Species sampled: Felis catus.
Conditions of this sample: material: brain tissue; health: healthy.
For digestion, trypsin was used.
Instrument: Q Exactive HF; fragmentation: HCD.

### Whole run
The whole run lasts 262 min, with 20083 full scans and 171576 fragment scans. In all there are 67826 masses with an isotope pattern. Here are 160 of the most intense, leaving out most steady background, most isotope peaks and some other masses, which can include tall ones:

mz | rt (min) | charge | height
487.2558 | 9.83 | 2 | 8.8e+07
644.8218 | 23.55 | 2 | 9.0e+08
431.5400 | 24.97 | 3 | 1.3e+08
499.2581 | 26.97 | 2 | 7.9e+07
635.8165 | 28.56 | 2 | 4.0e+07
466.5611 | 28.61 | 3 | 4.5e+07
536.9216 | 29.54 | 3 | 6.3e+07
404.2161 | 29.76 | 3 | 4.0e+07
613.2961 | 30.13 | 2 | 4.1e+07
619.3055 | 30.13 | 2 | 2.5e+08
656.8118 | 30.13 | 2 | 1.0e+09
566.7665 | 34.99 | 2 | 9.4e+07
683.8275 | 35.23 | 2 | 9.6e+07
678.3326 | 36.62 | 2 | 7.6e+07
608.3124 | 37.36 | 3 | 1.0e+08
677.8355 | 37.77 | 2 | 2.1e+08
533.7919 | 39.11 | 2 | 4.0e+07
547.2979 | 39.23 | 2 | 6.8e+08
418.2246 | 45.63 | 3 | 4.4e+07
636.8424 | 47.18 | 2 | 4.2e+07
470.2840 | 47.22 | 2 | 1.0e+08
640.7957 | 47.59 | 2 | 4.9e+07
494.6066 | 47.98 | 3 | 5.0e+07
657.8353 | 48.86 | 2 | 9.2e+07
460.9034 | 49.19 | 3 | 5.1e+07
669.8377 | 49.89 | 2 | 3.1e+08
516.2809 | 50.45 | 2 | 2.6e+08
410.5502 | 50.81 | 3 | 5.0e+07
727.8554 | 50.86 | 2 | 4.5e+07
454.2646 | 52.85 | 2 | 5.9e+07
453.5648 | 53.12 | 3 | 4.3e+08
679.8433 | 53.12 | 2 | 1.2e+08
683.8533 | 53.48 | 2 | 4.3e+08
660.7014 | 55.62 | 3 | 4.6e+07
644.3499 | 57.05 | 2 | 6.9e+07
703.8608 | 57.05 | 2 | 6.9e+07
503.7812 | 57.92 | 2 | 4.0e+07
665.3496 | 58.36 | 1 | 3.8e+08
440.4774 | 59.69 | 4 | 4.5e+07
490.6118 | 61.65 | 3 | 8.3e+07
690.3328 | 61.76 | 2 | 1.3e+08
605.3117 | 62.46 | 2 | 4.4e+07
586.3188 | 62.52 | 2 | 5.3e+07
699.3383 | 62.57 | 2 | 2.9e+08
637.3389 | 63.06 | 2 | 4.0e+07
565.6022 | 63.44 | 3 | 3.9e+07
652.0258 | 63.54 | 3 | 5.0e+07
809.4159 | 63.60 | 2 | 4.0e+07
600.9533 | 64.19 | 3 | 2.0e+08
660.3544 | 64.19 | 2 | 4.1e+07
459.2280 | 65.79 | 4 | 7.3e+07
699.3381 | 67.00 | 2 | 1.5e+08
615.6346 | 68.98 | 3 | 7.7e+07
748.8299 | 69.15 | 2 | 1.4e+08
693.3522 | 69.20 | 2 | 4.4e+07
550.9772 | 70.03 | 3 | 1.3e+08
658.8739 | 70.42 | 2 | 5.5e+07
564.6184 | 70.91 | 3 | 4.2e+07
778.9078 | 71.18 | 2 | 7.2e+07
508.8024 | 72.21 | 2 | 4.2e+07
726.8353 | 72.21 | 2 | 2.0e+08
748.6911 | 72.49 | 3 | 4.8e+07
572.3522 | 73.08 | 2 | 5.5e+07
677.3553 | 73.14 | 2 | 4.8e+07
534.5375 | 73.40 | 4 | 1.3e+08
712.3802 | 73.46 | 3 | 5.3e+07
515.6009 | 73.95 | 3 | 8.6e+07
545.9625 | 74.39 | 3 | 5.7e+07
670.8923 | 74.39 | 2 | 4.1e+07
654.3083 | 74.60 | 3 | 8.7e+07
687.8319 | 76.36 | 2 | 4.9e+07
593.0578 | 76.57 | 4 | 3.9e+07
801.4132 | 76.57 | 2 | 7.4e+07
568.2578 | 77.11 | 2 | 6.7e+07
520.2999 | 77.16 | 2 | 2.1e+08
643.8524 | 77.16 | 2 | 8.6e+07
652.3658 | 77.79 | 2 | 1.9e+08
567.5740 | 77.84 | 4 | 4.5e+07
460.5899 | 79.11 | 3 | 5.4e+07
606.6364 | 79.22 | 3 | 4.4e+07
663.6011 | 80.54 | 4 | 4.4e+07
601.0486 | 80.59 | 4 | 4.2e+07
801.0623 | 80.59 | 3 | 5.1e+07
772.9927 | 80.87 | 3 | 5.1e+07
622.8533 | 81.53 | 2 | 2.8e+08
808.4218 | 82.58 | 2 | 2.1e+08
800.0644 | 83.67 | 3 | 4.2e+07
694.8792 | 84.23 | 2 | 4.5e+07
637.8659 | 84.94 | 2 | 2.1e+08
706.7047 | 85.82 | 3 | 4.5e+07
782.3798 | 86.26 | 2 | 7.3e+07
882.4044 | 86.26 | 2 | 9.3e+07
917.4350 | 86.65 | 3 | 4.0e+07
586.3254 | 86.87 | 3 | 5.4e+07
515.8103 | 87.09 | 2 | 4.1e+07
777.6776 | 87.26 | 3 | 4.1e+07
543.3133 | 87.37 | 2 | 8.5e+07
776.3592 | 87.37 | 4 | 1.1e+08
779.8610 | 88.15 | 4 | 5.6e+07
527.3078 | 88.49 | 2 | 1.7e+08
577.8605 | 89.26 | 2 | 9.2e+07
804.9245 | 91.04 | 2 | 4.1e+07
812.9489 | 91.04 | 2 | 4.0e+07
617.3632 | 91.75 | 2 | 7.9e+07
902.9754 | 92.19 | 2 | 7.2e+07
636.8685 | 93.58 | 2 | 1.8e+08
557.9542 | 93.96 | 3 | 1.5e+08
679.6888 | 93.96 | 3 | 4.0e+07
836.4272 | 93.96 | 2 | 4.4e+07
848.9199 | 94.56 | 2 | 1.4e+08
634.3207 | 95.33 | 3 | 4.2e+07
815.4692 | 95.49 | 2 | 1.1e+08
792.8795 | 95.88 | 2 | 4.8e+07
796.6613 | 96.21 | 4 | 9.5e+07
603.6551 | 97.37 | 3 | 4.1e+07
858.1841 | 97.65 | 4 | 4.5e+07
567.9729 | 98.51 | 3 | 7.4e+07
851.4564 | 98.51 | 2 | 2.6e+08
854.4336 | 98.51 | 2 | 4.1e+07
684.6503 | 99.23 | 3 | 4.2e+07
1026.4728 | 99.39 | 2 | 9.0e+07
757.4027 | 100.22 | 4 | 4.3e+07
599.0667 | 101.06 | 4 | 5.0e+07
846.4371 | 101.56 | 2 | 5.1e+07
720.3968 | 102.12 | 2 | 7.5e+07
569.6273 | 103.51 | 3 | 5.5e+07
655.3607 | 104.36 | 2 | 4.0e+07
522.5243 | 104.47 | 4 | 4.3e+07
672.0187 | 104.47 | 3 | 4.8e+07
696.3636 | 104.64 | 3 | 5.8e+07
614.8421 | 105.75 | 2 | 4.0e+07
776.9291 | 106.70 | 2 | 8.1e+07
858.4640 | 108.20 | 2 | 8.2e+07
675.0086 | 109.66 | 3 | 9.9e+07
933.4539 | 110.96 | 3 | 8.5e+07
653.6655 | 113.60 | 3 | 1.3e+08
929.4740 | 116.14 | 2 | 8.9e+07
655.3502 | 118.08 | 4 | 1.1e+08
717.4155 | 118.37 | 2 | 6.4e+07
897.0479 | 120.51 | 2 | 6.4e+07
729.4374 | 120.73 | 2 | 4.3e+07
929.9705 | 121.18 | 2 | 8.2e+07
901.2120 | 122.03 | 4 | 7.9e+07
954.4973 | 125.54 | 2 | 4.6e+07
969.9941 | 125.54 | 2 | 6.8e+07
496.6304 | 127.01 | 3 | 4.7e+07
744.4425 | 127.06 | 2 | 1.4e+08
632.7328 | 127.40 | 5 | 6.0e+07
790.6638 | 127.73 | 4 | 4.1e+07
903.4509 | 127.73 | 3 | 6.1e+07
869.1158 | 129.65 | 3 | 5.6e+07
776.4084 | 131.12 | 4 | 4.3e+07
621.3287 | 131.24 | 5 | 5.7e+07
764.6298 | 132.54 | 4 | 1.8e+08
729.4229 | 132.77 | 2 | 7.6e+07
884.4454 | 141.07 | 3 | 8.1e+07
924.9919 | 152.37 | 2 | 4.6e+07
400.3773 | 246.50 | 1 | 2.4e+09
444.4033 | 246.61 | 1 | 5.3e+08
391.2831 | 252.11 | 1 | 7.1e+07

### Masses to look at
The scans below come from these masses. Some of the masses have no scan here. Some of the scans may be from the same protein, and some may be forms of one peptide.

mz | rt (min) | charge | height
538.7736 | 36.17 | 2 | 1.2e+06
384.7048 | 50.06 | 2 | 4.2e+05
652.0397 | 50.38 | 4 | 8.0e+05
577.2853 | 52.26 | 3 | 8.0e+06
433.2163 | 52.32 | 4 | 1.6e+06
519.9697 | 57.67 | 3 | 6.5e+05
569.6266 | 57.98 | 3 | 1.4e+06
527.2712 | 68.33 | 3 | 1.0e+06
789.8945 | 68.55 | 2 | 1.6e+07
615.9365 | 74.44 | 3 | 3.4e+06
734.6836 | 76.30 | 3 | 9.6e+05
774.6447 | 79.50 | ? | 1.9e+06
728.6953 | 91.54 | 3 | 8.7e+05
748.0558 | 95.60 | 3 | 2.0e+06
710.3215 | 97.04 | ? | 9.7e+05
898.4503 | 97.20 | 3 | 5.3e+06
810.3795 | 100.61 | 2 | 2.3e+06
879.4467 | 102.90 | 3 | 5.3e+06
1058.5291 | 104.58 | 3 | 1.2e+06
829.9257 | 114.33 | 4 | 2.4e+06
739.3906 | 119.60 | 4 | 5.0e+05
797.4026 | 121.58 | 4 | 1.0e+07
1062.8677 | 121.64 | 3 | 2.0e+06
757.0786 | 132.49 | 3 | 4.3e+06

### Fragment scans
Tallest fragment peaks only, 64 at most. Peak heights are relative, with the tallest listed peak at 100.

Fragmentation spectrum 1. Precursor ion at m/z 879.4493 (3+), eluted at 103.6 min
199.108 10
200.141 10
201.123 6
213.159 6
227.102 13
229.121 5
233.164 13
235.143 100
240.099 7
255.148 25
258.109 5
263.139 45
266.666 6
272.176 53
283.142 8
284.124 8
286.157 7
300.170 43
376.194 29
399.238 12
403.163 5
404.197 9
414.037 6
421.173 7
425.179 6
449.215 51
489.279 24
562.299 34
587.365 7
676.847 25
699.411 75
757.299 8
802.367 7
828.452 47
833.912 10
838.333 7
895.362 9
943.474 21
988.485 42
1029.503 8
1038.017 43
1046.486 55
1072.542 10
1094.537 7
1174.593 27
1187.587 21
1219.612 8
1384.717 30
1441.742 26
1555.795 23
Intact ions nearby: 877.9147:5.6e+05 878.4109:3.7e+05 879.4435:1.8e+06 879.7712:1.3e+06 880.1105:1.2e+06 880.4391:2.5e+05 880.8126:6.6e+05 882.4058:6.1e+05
Fragment assignments: a2 (235.143), y6 (699.411), y9 (1046.486), int. WL-CO (272.176), b3 (449.215), y7 (828.452), b2 (263.139), int. WL (300.170), y18²⁺ (1038.017), y17²⁺ (988.485), b4 (562.299), y12 (1384.717), y3 (376.194), y10 (1174.593), y13 (1441.742), y4 (489.279), y14 (1555.795), y8 (943.474), y20²⁺ (1187.587), int. EP (227.102), int. VWL (399.238), y15-NH3²⁺ (833.912), int. EP-CO (199.108), y18-NH3²⁺ (1029.503), int. YEQ (421.173), y19²⁺ (1094.537), int. LS (201.123), int. LV (213.159), int. EQ (258.109)
Assignment: YVWLVYEQNGPLKCDEPILSNR [secure]
Protein: Phosphatidylethanolamine-binding protein 1 (PEBP1, A0ABI7Z938)

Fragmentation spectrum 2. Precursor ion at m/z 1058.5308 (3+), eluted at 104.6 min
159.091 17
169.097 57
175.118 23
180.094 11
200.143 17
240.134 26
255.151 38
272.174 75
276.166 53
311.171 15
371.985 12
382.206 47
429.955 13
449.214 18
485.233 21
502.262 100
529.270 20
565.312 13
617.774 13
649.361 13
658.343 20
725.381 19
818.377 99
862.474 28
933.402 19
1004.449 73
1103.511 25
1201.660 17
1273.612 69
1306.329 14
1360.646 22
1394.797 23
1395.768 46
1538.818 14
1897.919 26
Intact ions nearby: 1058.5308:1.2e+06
Fragment assignments: y4 (502.262), y7 (818.377), a2 (272.174), y9 (1004.449), y12 (1273.612), int. PA (169.097), y2 (276.166), int. PAAAA (382.206), y19 (1897.919), int. PAA (240.134), y10 (1103.511), y1 (175.118), y4-NH3 (485.233), int. PAAAAF (529.270), y6 (658.343), y8 (933.402), int. PVHD (449.214), imm W (159.091), int. PAAA (311.171)
Assignment: WLPAAAAFPVHDPASGAQLGLVADC[Carbamidomethyl]GVPETR [probable]
Protein: Succinate-semialdehyde dehydrogenase (ALDH5A1, A0ABI7ZDB1)

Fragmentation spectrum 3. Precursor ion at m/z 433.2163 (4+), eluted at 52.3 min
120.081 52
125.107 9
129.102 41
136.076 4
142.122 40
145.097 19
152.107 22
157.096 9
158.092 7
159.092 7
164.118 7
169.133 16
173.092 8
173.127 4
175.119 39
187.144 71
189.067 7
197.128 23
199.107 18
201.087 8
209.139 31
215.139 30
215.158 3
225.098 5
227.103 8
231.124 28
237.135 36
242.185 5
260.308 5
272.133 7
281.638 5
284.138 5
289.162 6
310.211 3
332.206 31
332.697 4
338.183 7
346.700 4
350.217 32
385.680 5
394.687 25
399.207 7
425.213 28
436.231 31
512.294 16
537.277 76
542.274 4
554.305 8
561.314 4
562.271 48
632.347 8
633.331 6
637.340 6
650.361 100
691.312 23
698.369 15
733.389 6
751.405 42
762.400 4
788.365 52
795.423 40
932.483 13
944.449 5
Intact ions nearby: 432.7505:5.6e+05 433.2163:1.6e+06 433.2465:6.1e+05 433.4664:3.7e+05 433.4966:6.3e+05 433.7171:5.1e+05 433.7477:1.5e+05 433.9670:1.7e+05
Fragment assignments: imm F (120.081), y6 (788.365), y4 (562.271), y1 (175.119), b2 (237.135), b3 (350.217), a2 (209.139), b3-H2O (332.206), y3 (425.213), y6²⁺ (394.687), y5 (691.312), b5 (554.305), y1-NH3 (158.092), y2 (338.183), b6-H2O (637.340), y4²⁺ (281.638), y8 (944.449), y6-H2O²⁺ (385.680), imm Y (136.076)
Assignment: HVIFGTMGVPEHSYR [secure]
Protein: Thy-1 membrane glycoprotein (THY1, A0ABI7YUA5)

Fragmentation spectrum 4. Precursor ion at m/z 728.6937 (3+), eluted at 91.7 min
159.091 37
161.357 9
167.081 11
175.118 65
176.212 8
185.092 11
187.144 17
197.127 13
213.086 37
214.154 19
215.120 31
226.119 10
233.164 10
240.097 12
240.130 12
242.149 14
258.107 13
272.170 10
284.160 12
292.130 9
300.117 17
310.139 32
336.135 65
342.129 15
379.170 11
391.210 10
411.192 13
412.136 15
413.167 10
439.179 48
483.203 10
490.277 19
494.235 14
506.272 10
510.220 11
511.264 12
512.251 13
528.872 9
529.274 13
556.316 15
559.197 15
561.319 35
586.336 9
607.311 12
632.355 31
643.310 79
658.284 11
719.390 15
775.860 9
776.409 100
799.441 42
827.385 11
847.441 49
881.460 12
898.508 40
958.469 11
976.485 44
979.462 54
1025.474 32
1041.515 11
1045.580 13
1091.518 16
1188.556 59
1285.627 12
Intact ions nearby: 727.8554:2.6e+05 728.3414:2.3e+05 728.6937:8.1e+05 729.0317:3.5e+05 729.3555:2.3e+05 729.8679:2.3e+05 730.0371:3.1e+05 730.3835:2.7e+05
Fragment assignments: y8 (776.409), y13²⁺ (643.310), y1 (175.118), y12 (1188.556), y9 (847.441), int. PPDE (439.179), y10 (976.485), imm W (159.091), int. PD (213.086), y5 (561.319), int. PPD (310.139), y6 (632.355), a2 (214.154), y4 (490.277), y11 (1091.518), y7 (719.390), int. PDE (342.129), b2 (242.149), b4-NH3 (512.251), int. EQ (258.107), b4 (529.274), y13 (1285.627), int. EQ-H2O (240.097), b4-H2O (511.264), b7-H2O (881.460), int. PD-CO (185.092), y10-H2O (958.469), int. PPDEA (510.220), y3 (391.210), int. QP (226.119), int. PDEA (413.167)
Assignment: QIWTLEQPPDEAGSAAVCLR [secure]
Protein: Fascin (FSCN1, A0ABI7WIB7)

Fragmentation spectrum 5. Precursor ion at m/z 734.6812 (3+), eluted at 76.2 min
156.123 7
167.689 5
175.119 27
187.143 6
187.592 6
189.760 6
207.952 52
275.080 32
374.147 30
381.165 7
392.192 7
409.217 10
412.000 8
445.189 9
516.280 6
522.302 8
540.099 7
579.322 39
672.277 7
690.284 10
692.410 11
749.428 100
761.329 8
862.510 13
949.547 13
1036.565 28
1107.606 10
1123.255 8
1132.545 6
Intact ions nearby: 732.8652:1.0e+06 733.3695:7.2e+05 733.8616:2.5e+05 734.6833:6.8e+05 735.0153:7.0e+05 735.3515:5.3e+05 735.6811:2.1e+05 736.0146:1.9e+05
Fragment assignments: y7 (749.428), y5 (579.322), b2 (275.080), b3 (374.147), y10 (1036.565), y1 (175.119), y8 (862.510), y9 (949.547), y6 (692.410), y11 (1107.606), b7 (690.284), y3 (409.217), b4 (445.189), y4 (522.302), b8 (761.329), y3-NH3 (392.192), b7-H2O (672.277)
Assignment: C[Carbamidomethyl]NVASSAAC[Carbamidomethyl]SSASSLGLGLAYR [secure]
Protein: IF rod domain-containing protein (INA, A0ABI7W069)

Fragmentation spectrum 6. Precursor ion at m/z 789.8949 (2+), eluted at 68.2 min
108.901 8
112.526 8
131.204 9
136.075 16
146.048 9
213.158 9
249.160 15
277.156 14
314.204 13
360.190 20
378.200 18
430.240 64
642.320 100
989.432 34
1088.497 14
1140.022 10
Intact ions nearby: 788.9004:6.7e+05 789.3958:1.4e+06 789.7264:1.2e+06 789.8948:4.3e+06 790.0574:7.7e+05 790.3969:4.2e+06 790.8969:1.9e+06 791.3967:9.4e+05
Fragment assignments: y6 (642.320), y4 (430.240), y9 (989.432), b3-H2O (360.190), b3 (378.200), imm Y (136.075), a2 (249.160), b2 (277.156), y10 (1088.497), int. TLV (314.204), int. LV (213.158)
Assignment: LYTLVMTDPDAPSR [probable]
Protein: Phosphatidylethanolamine-binding protein 1 (PEBP1, A0ABI7Z938)

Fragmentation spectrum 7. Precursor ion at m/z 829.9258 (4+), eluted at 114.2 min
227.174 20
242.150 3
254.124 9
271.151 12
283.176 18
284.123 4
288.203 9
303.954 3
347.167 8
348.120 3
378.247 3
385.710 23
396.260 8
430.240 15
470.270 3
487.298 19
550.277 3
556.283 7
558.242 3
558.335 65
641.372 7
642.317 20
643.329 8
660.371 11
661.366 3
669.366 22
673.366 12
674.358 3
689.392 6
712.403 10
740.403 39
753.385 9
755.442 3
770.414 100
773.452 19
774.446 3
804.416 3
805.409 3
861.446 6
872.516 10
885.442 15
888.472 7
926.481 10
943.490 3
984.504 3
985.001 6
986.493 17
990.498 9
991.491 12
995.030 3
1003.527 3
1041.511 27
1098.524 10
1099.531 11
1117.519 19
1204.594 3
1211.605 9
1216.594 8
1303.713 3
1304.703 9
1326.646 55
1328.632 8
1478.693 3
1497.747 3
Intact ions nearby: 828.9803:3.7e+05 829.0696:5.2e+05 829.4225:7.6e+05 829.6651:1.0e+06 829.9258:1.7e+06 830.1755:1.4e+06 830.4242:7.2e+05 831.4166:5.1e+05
Fragment assignments: y7 (770.414), y5 (558.335), b12 (1326.646), b7 (740.403), b9 (1041.511), y7²⁺ (385.710), b6 (669.366), y4 (487.298), y10 (1117.519), int. PGK (283.176), y9 (986.493), y8 (885.442), b2 (271.151), y6 (673.366), int. PGKLYT (660.371), y10-H2O (1099.531), b8 (926.481), b10 (1098.524), b11 (1211.605), b2-NH3 (254.124), y7-NH3 (753.385), int. PGKL (396.260), y11 (1216.594), a6 (641.372), b5 (556.283), b16²⁺ (861.446), b18-NH3²⁺ (985.001), int. PDA (284.123), int. MTD (348.120), b28-H2O²⁺ (1497.747), b18-H2O²⁺ (984.504), y18²⁺ (995.030), y4-NH3 (470.270)
Assignment: NRPTSIAWDGLDPGKLYTLVMTDPDAPSRK at M+2 [secure]
Protein: Phosphatidylethanolamine-binding protein 1 (PEBP1, A0ABI7Z938)

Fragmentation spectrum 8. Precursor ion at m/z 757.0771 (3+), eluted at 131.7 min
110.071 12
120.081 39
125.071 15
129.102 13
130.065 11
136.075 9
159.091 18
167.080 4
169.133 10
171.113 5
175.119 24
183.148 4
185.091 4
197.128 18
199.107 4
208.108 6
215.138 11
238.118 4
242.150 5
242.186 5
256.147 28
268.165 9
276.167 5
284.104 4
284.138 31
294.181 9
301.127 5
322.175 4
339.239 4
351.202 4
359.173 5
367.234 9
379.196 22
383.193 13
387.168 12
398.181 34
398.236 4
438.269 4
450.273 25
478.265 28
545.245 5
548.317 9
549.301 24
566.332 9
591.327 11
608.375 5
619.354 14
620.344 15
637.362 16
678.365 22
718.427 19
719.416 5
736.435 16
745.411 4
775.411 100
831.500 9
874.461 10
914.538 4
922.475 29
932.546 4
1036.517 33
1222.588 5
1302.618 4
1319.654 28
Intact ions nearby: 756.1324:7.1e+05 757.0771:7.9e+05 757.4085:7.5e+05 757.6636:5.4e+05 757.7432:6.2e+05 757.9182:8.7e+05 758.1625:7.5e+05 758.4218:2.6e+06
Fragment assignments: y7 (775.411), imm F (120.081), int. PWN (398.181), y9 (1036.517), int. PW (284.138), y8 (922.475), y11 (1319.654), b5-NH3 (478.265), b6-NH3 (549.301), y1 (175.119), b4-NH3 (379.196), y6 (678.365), b8-H2O (718.427), imm W (159.091), int. IT-H2O (197.128), b8 (736.435), b7 (637.362), b7-NH3 (620.344), b7-H2O (619.354), int. PSAM (387.168), int. IT (215.138), y5 (591.327), int. PLGV (367.234), b6-H2O (548.317), b9-H2O (831.500), b6 (566.332), int. PLG (268.165), b2-H2O (208.108), y2 (276.167), y10 (1222.588), int. LG (171.113), int. VAA (242.150), int. WN (301.127), int. NFP (359.173), b8-NH3 (719.416), int. TP (199.107), int. PLGVA (438.269), int. PS (185.091), b10-H2O (932.546), b3-NH3 (322.175), y11-NH3 (1302.618), int. PS-H2O (167.080)
Assignment: QPLGVAAVITPWNFPSAMITR [secure]
Protein: Succinate-semialdehyde dehydrogenase (ALDH5A1, A0ABI7ZDB1)

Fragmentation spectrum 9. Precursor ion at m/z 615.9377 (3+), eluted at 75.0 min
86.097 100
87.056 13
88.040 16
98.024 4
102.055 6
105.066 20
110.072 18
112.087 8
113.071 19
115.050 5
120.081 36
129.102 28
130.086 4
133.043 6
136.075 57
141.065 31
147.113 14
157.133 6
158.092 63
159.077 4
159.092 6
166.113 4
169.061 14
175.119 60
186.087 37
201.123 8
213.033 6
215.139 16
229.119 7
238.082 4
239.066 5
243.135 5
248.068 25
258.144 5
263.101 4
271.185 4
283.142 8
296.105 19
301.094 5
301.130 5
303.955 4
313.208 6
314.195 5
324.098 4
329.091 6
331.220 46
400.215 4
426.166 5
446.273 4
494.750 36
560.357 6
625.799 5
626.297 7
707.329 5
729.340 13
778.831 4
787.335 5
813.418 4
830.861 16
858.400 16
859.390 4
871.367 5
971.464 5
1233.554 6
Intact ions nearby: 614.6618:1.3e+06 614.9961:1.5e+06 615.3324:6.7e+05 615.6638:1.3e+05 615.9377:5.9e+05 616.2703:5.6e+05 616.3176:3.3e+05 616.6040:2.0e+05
Fragment assignments: imm L/I (86.097), a2 (158.092), y1 (175.119), imm Y (136.075), y2 (331.220), b2 (186.087), imm F (120.081), y7²⁺ (494.750), int. AS-H2O (141.065), int. SC[Carbamidomethyl] (248.068), imm D (88.040), int. IE-CO (215.139), y12²⁺ (830.861), b2-NH3 (169.061), y5-NH3 (729.340), a1 (87.056), int. DI-CO (201.123), imm R-NH3 (112.087), y9²⁺ isotope (626.297), int. DI (229.119), imm E (102.055), y2-H2O (313.208), y9-NH3 (1233.554), imm W (159.092), imm C(cam) (133.043), int. YFD (426.166), int. IE (243.135), y9²⁺ (625.799), y2-NH3 (314.195), int. WN (301.130), y10²⁺ (707.329), y7-NH3 (971.464), int. FD (263.101), int. AS (159.077), y11-NH3²⁺ (778.831), y2²⁺ (166.113)
Assignment: NASC[Carbamidomethyl]YFDIEWNDRR [secure]
Protein: Fascin (FSCN1, A0ABI7WIB7)

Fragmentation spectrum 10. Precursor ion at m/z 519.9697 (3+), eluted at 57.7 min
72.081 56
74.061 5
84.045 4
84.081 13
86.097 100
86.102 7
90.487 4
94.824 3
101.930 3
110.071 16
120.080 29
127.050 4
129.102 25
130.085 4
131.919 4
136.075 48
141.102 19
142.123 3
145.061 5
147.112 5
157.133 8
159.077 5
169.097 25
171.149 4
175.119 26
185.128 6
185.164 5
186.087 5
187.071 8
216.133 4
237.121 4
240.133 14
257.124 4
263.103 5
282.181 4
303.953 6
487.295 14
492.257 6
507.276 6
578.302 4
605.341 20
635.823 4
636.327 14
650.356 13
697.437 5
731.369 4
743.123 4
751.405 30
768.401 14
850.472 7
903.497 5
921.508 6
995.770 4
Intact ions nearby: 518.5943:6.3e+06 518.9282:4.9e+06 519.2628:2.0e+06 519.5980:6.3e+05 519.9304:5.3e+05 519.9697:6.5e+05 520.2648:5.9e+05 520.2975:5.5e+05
Fragment assignments: imm L/I (86.097), imm V (72.081), imm Y (136.075), y6 (751.405), y1 (175.119), b2 (169.097), a2 (141.102), y4 (487.295), b3 (240.133), y5 (650.356), imm K-NH3 (84.081), int. AL-CO (157.133), y7 (850.472), y8 (921.508), int. AL (185.128), int. NA (186.087), imm T (74.061), y8-H2O (903.497), int. PAL (282.181), int. SK (216.133), int. NAA (257.124)
Assignment: APALVNAAVTYSKPR [probable]
Protein: ATP synthase subunit g, mitochondrial (ATP5MG, A0ABI8A946)

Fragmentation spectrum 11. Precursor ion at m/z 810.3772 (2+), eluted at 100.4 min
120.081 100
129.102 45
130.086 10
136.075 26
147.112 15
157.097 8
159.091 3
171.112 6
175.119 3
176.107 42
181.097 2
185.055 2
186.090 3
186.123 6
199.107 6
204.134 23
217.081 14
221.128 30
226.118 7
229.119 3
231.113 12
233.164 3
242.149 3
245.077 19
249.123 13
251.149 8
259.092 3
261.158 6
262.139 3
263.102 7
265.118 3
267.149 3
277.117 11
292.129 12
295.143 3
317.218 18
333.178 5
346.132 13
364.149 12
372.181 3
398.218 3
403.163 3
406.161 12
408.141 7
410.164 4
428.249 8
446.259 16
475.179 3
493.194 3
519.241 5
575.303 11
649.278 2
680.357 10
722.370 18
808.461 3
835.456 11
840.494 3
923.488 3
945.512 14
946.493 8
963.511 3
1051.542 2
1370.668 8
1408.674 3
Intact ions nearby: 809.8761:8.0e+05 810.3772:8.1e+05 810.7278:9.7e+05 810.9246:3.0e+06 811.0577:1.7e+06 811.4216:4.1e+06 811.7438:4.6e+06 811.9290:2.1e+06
Fragment assignments: y1-H2O (129.102), y2 (204.134), y4 (446.259), y1 (147.112), b2 (217.081), y5 (575.303), y1-NH3 (130.086), y4-H2O (428.249), y2-H2O (186.123), y3 (333.178), y8-NH3²⁺ (372.181)
Assignment: DTEAGEAVSGGAELEGK [probable]
Protein: PDZ domain-containing protein (PRX, A0ABI8AN13)
Probable second peptide in the scan: FTDEYQLFEELGK [z=2] - b2 (249.123), y3 (317.218), b3 (364.149), b4 (493.194), y6 (722.370), y7 (835.456), y8 (963.511)

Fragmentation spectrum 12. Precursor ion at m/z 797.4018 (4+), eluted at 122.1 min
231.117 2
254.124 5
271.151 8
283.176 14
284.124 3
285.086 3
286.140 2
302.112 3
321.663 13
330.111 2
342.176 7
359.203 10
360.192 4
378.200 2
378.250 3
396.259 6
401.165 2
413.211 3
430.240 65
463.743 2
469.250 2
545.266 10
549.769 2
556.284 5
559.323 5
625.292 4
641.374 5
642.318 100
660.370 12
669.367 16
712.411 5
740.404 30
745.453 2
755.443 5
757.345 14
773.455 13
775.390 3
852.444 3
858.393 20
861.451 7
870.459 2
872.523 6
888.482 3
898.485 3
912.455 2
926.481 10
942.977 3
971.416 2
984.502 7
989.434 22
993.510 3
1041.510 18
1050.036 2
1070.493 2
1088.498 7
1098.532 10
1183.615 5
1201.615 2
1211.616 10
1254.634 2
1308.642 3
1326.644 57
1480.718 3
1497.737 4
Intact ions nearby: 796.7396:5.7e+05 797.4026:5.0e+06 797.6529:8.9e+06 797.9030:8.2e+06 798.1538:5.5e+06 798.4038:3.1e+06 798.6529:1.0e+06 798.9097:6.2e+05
Against scan 6, this peptide measures about 1607.80 Da heavier. Shared peaks include scan 6's y4, y6, y9 and y10.
Fragment assignments: y6 (642.318), y4 (430.240), b12 (1326.644), b7 (740.404), y9 (989.434), y8 (858.393), b9 (1041.510), b6 (669.367), y7 (757.345), int. PGK (283.176), y6²⁺ (321.663), int. PGKLYT (660.370), b8 (926.481), b11 (1211.616), y3 (359.203), b10 (1098.532), y5 (545.266), b2 (271.151), y10 (1088.498), b16²⁺ (861.451), b18-H2O²⁺ (984.502), y3-NH3 (342.176), int. PGKL (396.259), b5 (556.284), a7 (712.411), a6 (641.374), int. PGKLY (559.323), a11 (1183.615), b2-NH3 (254.124), b28-H2O²⁺ (1497.737), y6-NH3 (625.292), int. LYT-H2O (360.192), a8 (898.485), b12-H2O (1308.642), b14 (1480.718), y4-NH3 (413.211), b16-H2O²⁺ (852.444), int. WD (302.112), b17²⁺ (942.977), b18²⁺ (993.510), int. PDA (284.124), y9-H2O (971.416), int. LYT (378.200), int. PTS (286.140), b10²⁺ (549.769), b4 (469.250), b8²⁺ (463.743), int. DGLD (401.165), b19²⁺ (1050.036), int. VM (231.117), y10-H2O (1070.493)
Assignment: NRPTSIAWDGLDPGKLYTLVMTDPDAPSR [secure]
Protein: Phosphatidylethanolamine-binding protein 1 (PEBP1, A0ABI7Z938)

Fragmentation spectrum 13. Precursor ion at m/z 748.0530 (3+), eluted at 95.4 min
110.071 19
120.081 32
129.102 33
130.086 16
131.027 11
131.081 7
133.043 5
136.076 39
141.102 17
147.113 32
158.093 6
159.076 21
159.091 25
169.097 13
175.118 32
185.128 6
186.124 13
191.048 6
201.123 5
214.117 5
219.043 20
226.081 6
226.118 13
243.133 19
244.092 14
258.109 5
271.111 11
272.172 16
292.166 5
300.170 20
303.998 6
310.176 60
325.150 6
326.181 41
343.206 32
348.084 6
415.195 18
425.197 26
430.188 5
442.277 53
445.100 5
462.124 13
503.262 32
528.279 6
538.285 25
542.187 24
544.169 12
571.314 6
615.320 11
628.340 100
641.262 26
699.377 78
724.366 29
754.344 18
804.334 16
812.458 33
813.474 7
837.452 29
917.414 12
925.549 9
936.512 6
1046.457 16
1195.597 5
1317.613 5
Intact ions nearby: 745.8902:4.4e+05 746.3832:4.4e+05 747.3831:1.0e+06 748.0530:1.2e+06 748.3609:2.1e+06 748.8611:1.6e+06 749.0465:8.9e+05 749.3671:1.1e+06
Fragment assignments: y6 (628.340), y7 (699.377), y4 (442.277), y3-NH3 (326.181), y8 (812.458), y3 (343.206), y1 (175.118), b2 (159.076), y9 (925.549), a2 (131.081), y5 (571.314), y1-NH3 (158.093), int. AGE (258.109), b14 (1317.613)
Assignment: SALPTSGSSTGELELLAGEVPAR [probable]
Protein: ENTH domain-containing protein (EPN1, A0ABI7ZUU4)

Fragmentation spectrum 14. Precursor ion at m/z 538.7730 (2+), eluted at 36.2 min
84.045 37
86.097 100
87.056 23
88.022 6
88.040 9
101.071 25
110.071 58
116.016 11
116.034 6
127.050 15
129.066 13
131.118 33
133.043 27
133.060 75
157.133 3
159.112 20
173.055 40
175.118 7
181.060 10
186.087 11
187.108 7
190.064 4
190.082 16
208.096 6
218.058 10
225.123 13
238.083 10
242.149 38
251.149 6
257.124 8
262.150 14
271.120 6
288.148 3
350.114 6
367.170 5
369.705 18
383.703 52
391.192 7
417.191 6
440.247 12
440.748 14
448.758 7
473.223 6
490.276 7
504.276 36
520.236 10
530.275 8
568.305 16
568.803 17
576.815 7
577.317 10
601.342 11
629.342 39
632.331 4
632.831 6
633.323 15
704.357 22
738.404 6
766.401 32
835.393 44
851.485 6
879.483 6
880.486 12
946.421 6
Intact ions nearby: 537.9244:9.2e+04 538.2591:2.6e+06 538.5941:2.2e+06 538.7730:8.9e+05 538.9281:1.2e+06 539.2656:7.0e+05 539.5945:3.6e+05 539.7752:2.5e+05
Fragment assignments: imm L/I (86.097), y7 (835.393), b2 (242.149), imm E-H2O (84.045), imm Q (101.071), y6 (704.357), y5 (633.323), y2 (262.150), b2-NH3 (225.123), y4 (520.236), y3 (391.192), y1 (175.118), y8-H2O²⁺ (473.223), y8-NH3 (946.421)
Assignment: LQMAIEESR [favoured]; alternatively LQMALEESR [outside chance]
The sequence fits with Ile and with Leu.
Protein: ENTH domain-containing protein (EPN1, A0ABI7ZUU4)

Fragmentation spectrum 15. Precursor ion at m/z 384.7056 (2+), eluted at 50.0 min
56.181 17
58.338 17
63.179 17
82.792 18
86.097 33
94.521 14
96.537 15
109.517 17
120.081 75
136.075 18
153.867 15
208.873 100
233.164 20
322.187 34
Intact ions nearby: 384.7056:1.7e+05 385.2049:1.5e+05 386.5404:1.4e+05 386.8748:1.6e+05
Fragment assignments: b3 (322.187), imm L/I (86.097)
Assignment: HALEGNK [uncertain]
Protein: [histone H3]-lysine(27) N-trimethyltransferase (EZH1, A0ABI7X7N1), if the peptide is right

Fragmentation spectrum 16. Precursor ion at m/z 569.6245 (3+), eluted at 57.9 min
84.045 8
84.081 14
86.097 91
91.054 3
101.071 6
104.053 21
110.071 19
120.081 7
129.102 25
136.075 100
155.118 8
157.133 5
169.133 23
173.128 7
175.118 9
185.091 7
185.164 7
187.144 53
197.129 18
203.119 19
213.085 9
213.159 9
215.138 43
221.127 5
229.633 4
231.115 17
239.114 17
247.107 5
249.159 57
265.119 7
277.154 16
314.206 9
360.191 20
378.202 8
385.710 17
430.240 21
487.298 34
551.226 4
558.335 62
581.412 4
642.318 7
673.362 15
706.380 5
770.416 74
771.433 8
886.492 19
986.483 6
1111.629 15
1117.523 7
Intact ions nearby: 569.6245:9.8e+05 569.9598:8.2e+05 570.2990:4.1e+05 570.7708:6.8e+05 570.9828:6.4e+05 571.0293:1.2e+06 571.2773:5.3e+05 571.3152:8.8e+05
Against scan 6, this peptide measures about 128.08 Da heavier. Shared peaks include that scan's b2 and b3. Shifted by that mass: that scan's y9 to 1117.523 (y10 here).
Fragment assignments: imm Y (136.075), imm L/I (86.097), y7 (770.416), y5 (558.335), a2 (249.159), int. TL-CO (187.144), int. TL (215.138), y4 (487.298), y1-H2O (129.102), imm M (104.053), b3-H2O (360.191), int. VM-CO (203.119), int. TL-H2O (197.129), int. VM (231.115), y7²⁺ (385.710), b2 (277.154), y6 (673.362), imm K-NH3 (84.081), int. DP (213.085), int. TLV (314.206), int. LV (213.159), b3 (378.202), y10 (1117.523), int. LV-CO (185.164), int. YT (265.119), int. PS (185.091), y9 (986.483), int. YT-H2O (247.107)
Assignment: LYTLVMTDPDAPSRK [secure]
Protein: Phosphatidylethanolamine-binding protein 1 (PEBP1, A0ABI7Z938)

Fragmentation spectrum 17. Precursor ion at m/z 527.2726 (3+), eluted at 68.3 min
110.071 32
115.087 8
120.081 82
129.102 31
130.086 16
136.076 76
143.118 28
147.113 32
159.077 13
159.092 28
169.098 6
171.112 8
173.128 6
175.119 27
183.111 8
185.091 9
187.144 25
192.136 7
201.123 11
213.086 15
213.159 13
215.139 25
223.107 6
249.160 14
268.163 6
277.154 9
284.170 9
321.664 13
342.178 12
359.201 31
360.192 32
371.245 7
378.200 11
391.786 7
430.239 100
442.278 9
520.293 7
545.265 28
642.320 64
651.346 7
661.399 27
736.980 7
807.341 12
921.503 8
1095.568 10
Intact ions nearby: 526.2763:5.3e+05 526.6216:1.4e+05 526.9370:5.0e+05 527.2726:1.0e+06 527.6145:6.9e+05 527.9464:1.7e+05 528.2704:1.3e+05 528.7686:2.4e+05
Fragment assignments: y4 (430.239), imm Y (136.076), y6 (642.320), b3-H2O (360.192), y3 (359.201), y5 (545.265), y1 (175.119), int. TL (215.139), int. TL-CO (187.144), int. DP (213.086), a2 (249.160), y6²⁺ (321.664), int. LV (213.159), y3-NH3 (342.178), b3 (378.200), int. PS (185.091), b2 (277.154), int. AP (169.098)
Assignment: LYTLVMTDPDAPSR at M+1 [secure]
Protein: Phosphatidylethanolamine-binding protein 1 (PEBP1, A0ABI7Z938)

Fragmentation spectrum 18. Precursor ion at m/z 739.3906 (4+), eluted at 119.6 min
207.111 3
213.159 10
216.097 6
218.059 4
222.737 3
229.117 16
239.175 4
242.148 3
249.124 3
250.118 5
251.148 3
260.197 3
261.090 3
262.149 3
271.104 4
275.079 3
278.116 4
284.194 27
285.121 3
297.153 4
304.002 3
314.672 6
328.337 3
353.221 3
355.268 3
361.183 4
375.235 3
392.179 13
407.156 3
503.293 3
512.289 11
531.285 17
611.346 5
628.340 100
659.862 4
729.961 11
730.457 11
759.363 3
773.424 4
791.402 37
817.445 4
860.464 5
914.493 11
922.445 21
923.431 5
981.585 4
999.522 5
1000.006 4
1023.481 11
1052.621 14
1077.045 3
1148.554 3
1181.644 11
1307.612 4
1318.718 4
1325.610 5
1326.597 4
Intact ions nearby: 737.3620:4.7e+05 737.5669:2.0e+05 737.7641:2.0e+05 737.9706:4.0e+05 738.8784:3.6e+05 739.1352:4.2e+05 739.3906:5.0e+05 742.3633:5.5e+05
Fragment assignments: b3 (284.194), y10 (1052.621), y11 (1181.644), y4 (512.289), y9 (981.585), y12²⁺ (659.862), y12 (1318.718), y3 (375.235), y21-NH3²⁺ (1148.554), y20²⁺ (1077.045), y6³⁺ (242.148), y2 (262.149)
Assignment: VALVLSGC[Carbamidomethyl]GVYDGTELHEASAVLVHLSR at M+2 [probable]
Protein: ES1 protein homolog, mitochondrial (A0ABI7YWJ1)

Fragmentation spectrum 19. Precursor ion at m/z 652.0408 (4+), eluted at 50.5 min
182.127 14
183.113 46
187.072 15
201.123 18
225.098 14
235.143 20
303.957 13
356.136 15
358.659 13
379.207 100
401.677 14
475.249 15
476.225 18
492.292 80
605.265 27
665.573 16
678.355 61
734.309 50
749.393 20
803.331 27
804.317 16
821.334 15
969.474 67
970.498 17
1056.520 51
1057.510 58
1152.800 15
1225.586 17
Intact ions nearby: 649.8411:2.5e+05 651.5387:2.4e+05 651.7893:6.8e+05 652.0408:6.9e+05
Fragment assignments: y3 (379.207), y4 (492.292), y9 (969.474), y6 (678.355), y10 (1056.520), b6-NH3 (734.309), b5-NH3 (605.265), y7 (749.393), b4-NH3 (476.225), int. EG (187.072), b7-NH3 (821.334), int. HS (225.098)
Assignment: QVQHEESAEGEADHSGYAGELGFR at M+2 [favoured]; alternatively Q[Deamidated]VQHEESAEGEADHSGYAGELGFR at M+1 [outside chance]
The 1 Da shift has two readings: isotope or deamidation.
Protein: Ubiquitin recognition factor in ER associated degradation 1 (UFD1, A0ABI7ZZC1)

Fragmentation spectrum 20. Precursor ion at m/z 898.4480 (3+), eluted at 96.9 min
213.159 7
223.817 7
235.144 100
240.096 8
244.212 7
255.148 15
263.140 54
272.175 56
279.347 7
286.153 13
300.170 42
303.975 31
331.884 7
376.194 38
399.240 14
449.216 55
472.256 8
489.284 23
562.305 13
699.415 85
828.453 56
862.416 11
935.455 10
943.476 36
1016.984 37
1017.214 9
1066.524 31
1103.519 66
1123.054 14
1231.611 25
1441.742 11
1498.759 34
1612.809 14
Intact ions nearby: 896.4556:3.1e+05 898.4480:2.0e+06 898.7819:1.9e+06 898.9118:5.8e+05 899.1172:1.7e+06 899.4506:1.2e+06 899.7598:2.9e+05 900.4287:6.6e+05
Compared with scan 1, the neutral mass is about 57.00 Da heavier. Shared peaks include that scan's b2, b3, b4, y3, y4, y6, y7 and y8. Moved by the same mass, divided by the ion's charge: scan 1's y10 to 1231.611, y12 to 1441.742, y13 to 1498.759, y14 to 1612.809, y17²⁺ to 1016.984.
Fragment assignments: a2 (235.144), y6 (699.415), y9 (1103.519), int. WL-CO (272.175), y7 (828.453), b3 (449.216), b2 (263.140), int. WL (300.170), y3 (376.194), y17²⁺ (1016.984), y8 (943.476), y13 (1498.759), y18²⁺ (1066.524), y10 (1231.611), y4 (489.284), y14 (1612.809), y19²⁺ (1123.054), int. VWL (399.240), int. VW (286.153), b4 (562.305), y12 (1441.742), y15-NH3²⁺ (862.416), y16²⁺ (935.455), y4-NH3 (472.256), int. LV (213.159)
Assignment: YVWLVYEQNGPLKC[Carbamidomethyl]DEPILSNR [secure]
Protein: Phosphatidylethanolamine-binding protein 1 (PEBP1, A0ABI7Z938)

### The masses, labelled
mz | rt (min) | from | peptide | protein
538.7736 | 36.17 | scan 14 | LQMAIEESR (I or L uncertain) | EPN1
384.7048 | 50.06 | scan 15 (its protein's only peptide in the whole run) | HALEGNK (uncertain) | EZH1, if the peptide is right (rests on one peptide)
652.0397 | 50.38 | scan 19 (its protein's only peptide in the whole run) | QVQHEESAEGEADHSGYAGELGFR at M+2 (uncertain) | UFD1 (rests on one peptide)
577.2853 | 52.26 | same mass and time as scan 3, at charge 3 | HVIFGTMGVPEHSYR | THY1
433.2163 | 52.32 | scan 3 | HVIFGTMGVPEHSYR | THY1
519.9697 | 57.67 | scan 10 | APALVNAAVTYSKPR | ATP5MG
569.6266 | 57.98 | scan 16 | LYTLVMTDPDAPSRK | PEBP1
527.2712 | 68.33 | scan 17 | LYTLVMTDPDAPSR at M+1 | PEBP1
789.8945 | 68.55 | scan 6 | LYTLVMTDPDAPSR | PEBP1
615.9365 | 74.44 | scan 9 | NASC[Carbamidomethyl]YFDIEWNDRR | FSCN1
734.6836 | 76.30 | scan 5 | C[Carbamidomethyl]NVASSAAC[Carbamidomethyl]SSASSLGLGLAYR | INA
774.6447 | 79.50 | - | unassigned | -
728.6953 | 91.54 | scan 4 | QIWTLEQPPDEAGSAAVCLR | FSCN1
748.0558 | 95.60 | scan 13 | SALPTSGSSTGELELLAGEVPAR | EPN1
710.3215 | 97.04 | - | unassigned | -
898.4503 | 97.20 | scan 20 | YVWLVYEQNGPLKC[Carbamidomethyl]DEPILSNR | PEBP1
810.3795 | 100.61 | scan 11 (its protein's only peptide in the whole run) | DTEAGEAVSGGAELEGK | PRX (rests on one peptide)
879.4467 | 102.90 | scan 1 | YVWLVYEQNGPLKCDEPILSNR | PEBP1
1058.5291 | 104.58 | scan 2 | WLPAAAAFPVHDPASGAQLGLVADC[Carbamidomethyl]GVPETR | ALDH5A1
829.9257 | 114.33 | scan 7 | NRPTSIAWDGLDPGKLYTLVMTDPDAPSRK at M+2 | PEBP1
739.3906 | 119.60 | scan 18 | VALVLSGC[Carbamidomethyl]GVYDGTELHEASAVLVHLSR at M+2 | ES1 protein homolog, mitochondrial (A0ABI7YWJ1)
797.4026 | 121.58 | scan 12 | NRPTSIAWDGLDPGKLYTLVMTDPDAPSR | PEBP1
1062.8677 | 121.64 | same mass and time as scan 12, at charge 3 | NRPTSIAWDGLDPGKLYTLVMTDPDAPSR | PEBP1
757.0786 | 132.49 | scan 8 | QPLGVAAVITPWNFPSAMITR | ALDH5A1

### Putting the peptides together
- Scans 1, 6, 7, 12, 16, 17 and 20: 5 peptides of Phosphatidylethanolamine-binding protein 1 (PEBP1, A0ABI7Z938). These scans cover residues 91-120 and 163-184 of its 230 residues.
- Scans 2 and 8: 2 peptides of Succinate-semialdehyde dehydrogenase (ALDH5A1, A0ABI7ZDB1). These scans cover residues 57-87 and 181-201 of its 523 residues.
- Scans 4 and 9: 2 peptides of Fascin (FSCN1, A0ABI7WIB7). These scans cover residues 44-63 and 331-344 of its 496 residues.
- Scans 13 and 14: 2 peptides of ENTH domain-containing protein (EPN1, A0ABI7ZUU4). These scans cover residues 309-317 and 478-500 of its 642 residues.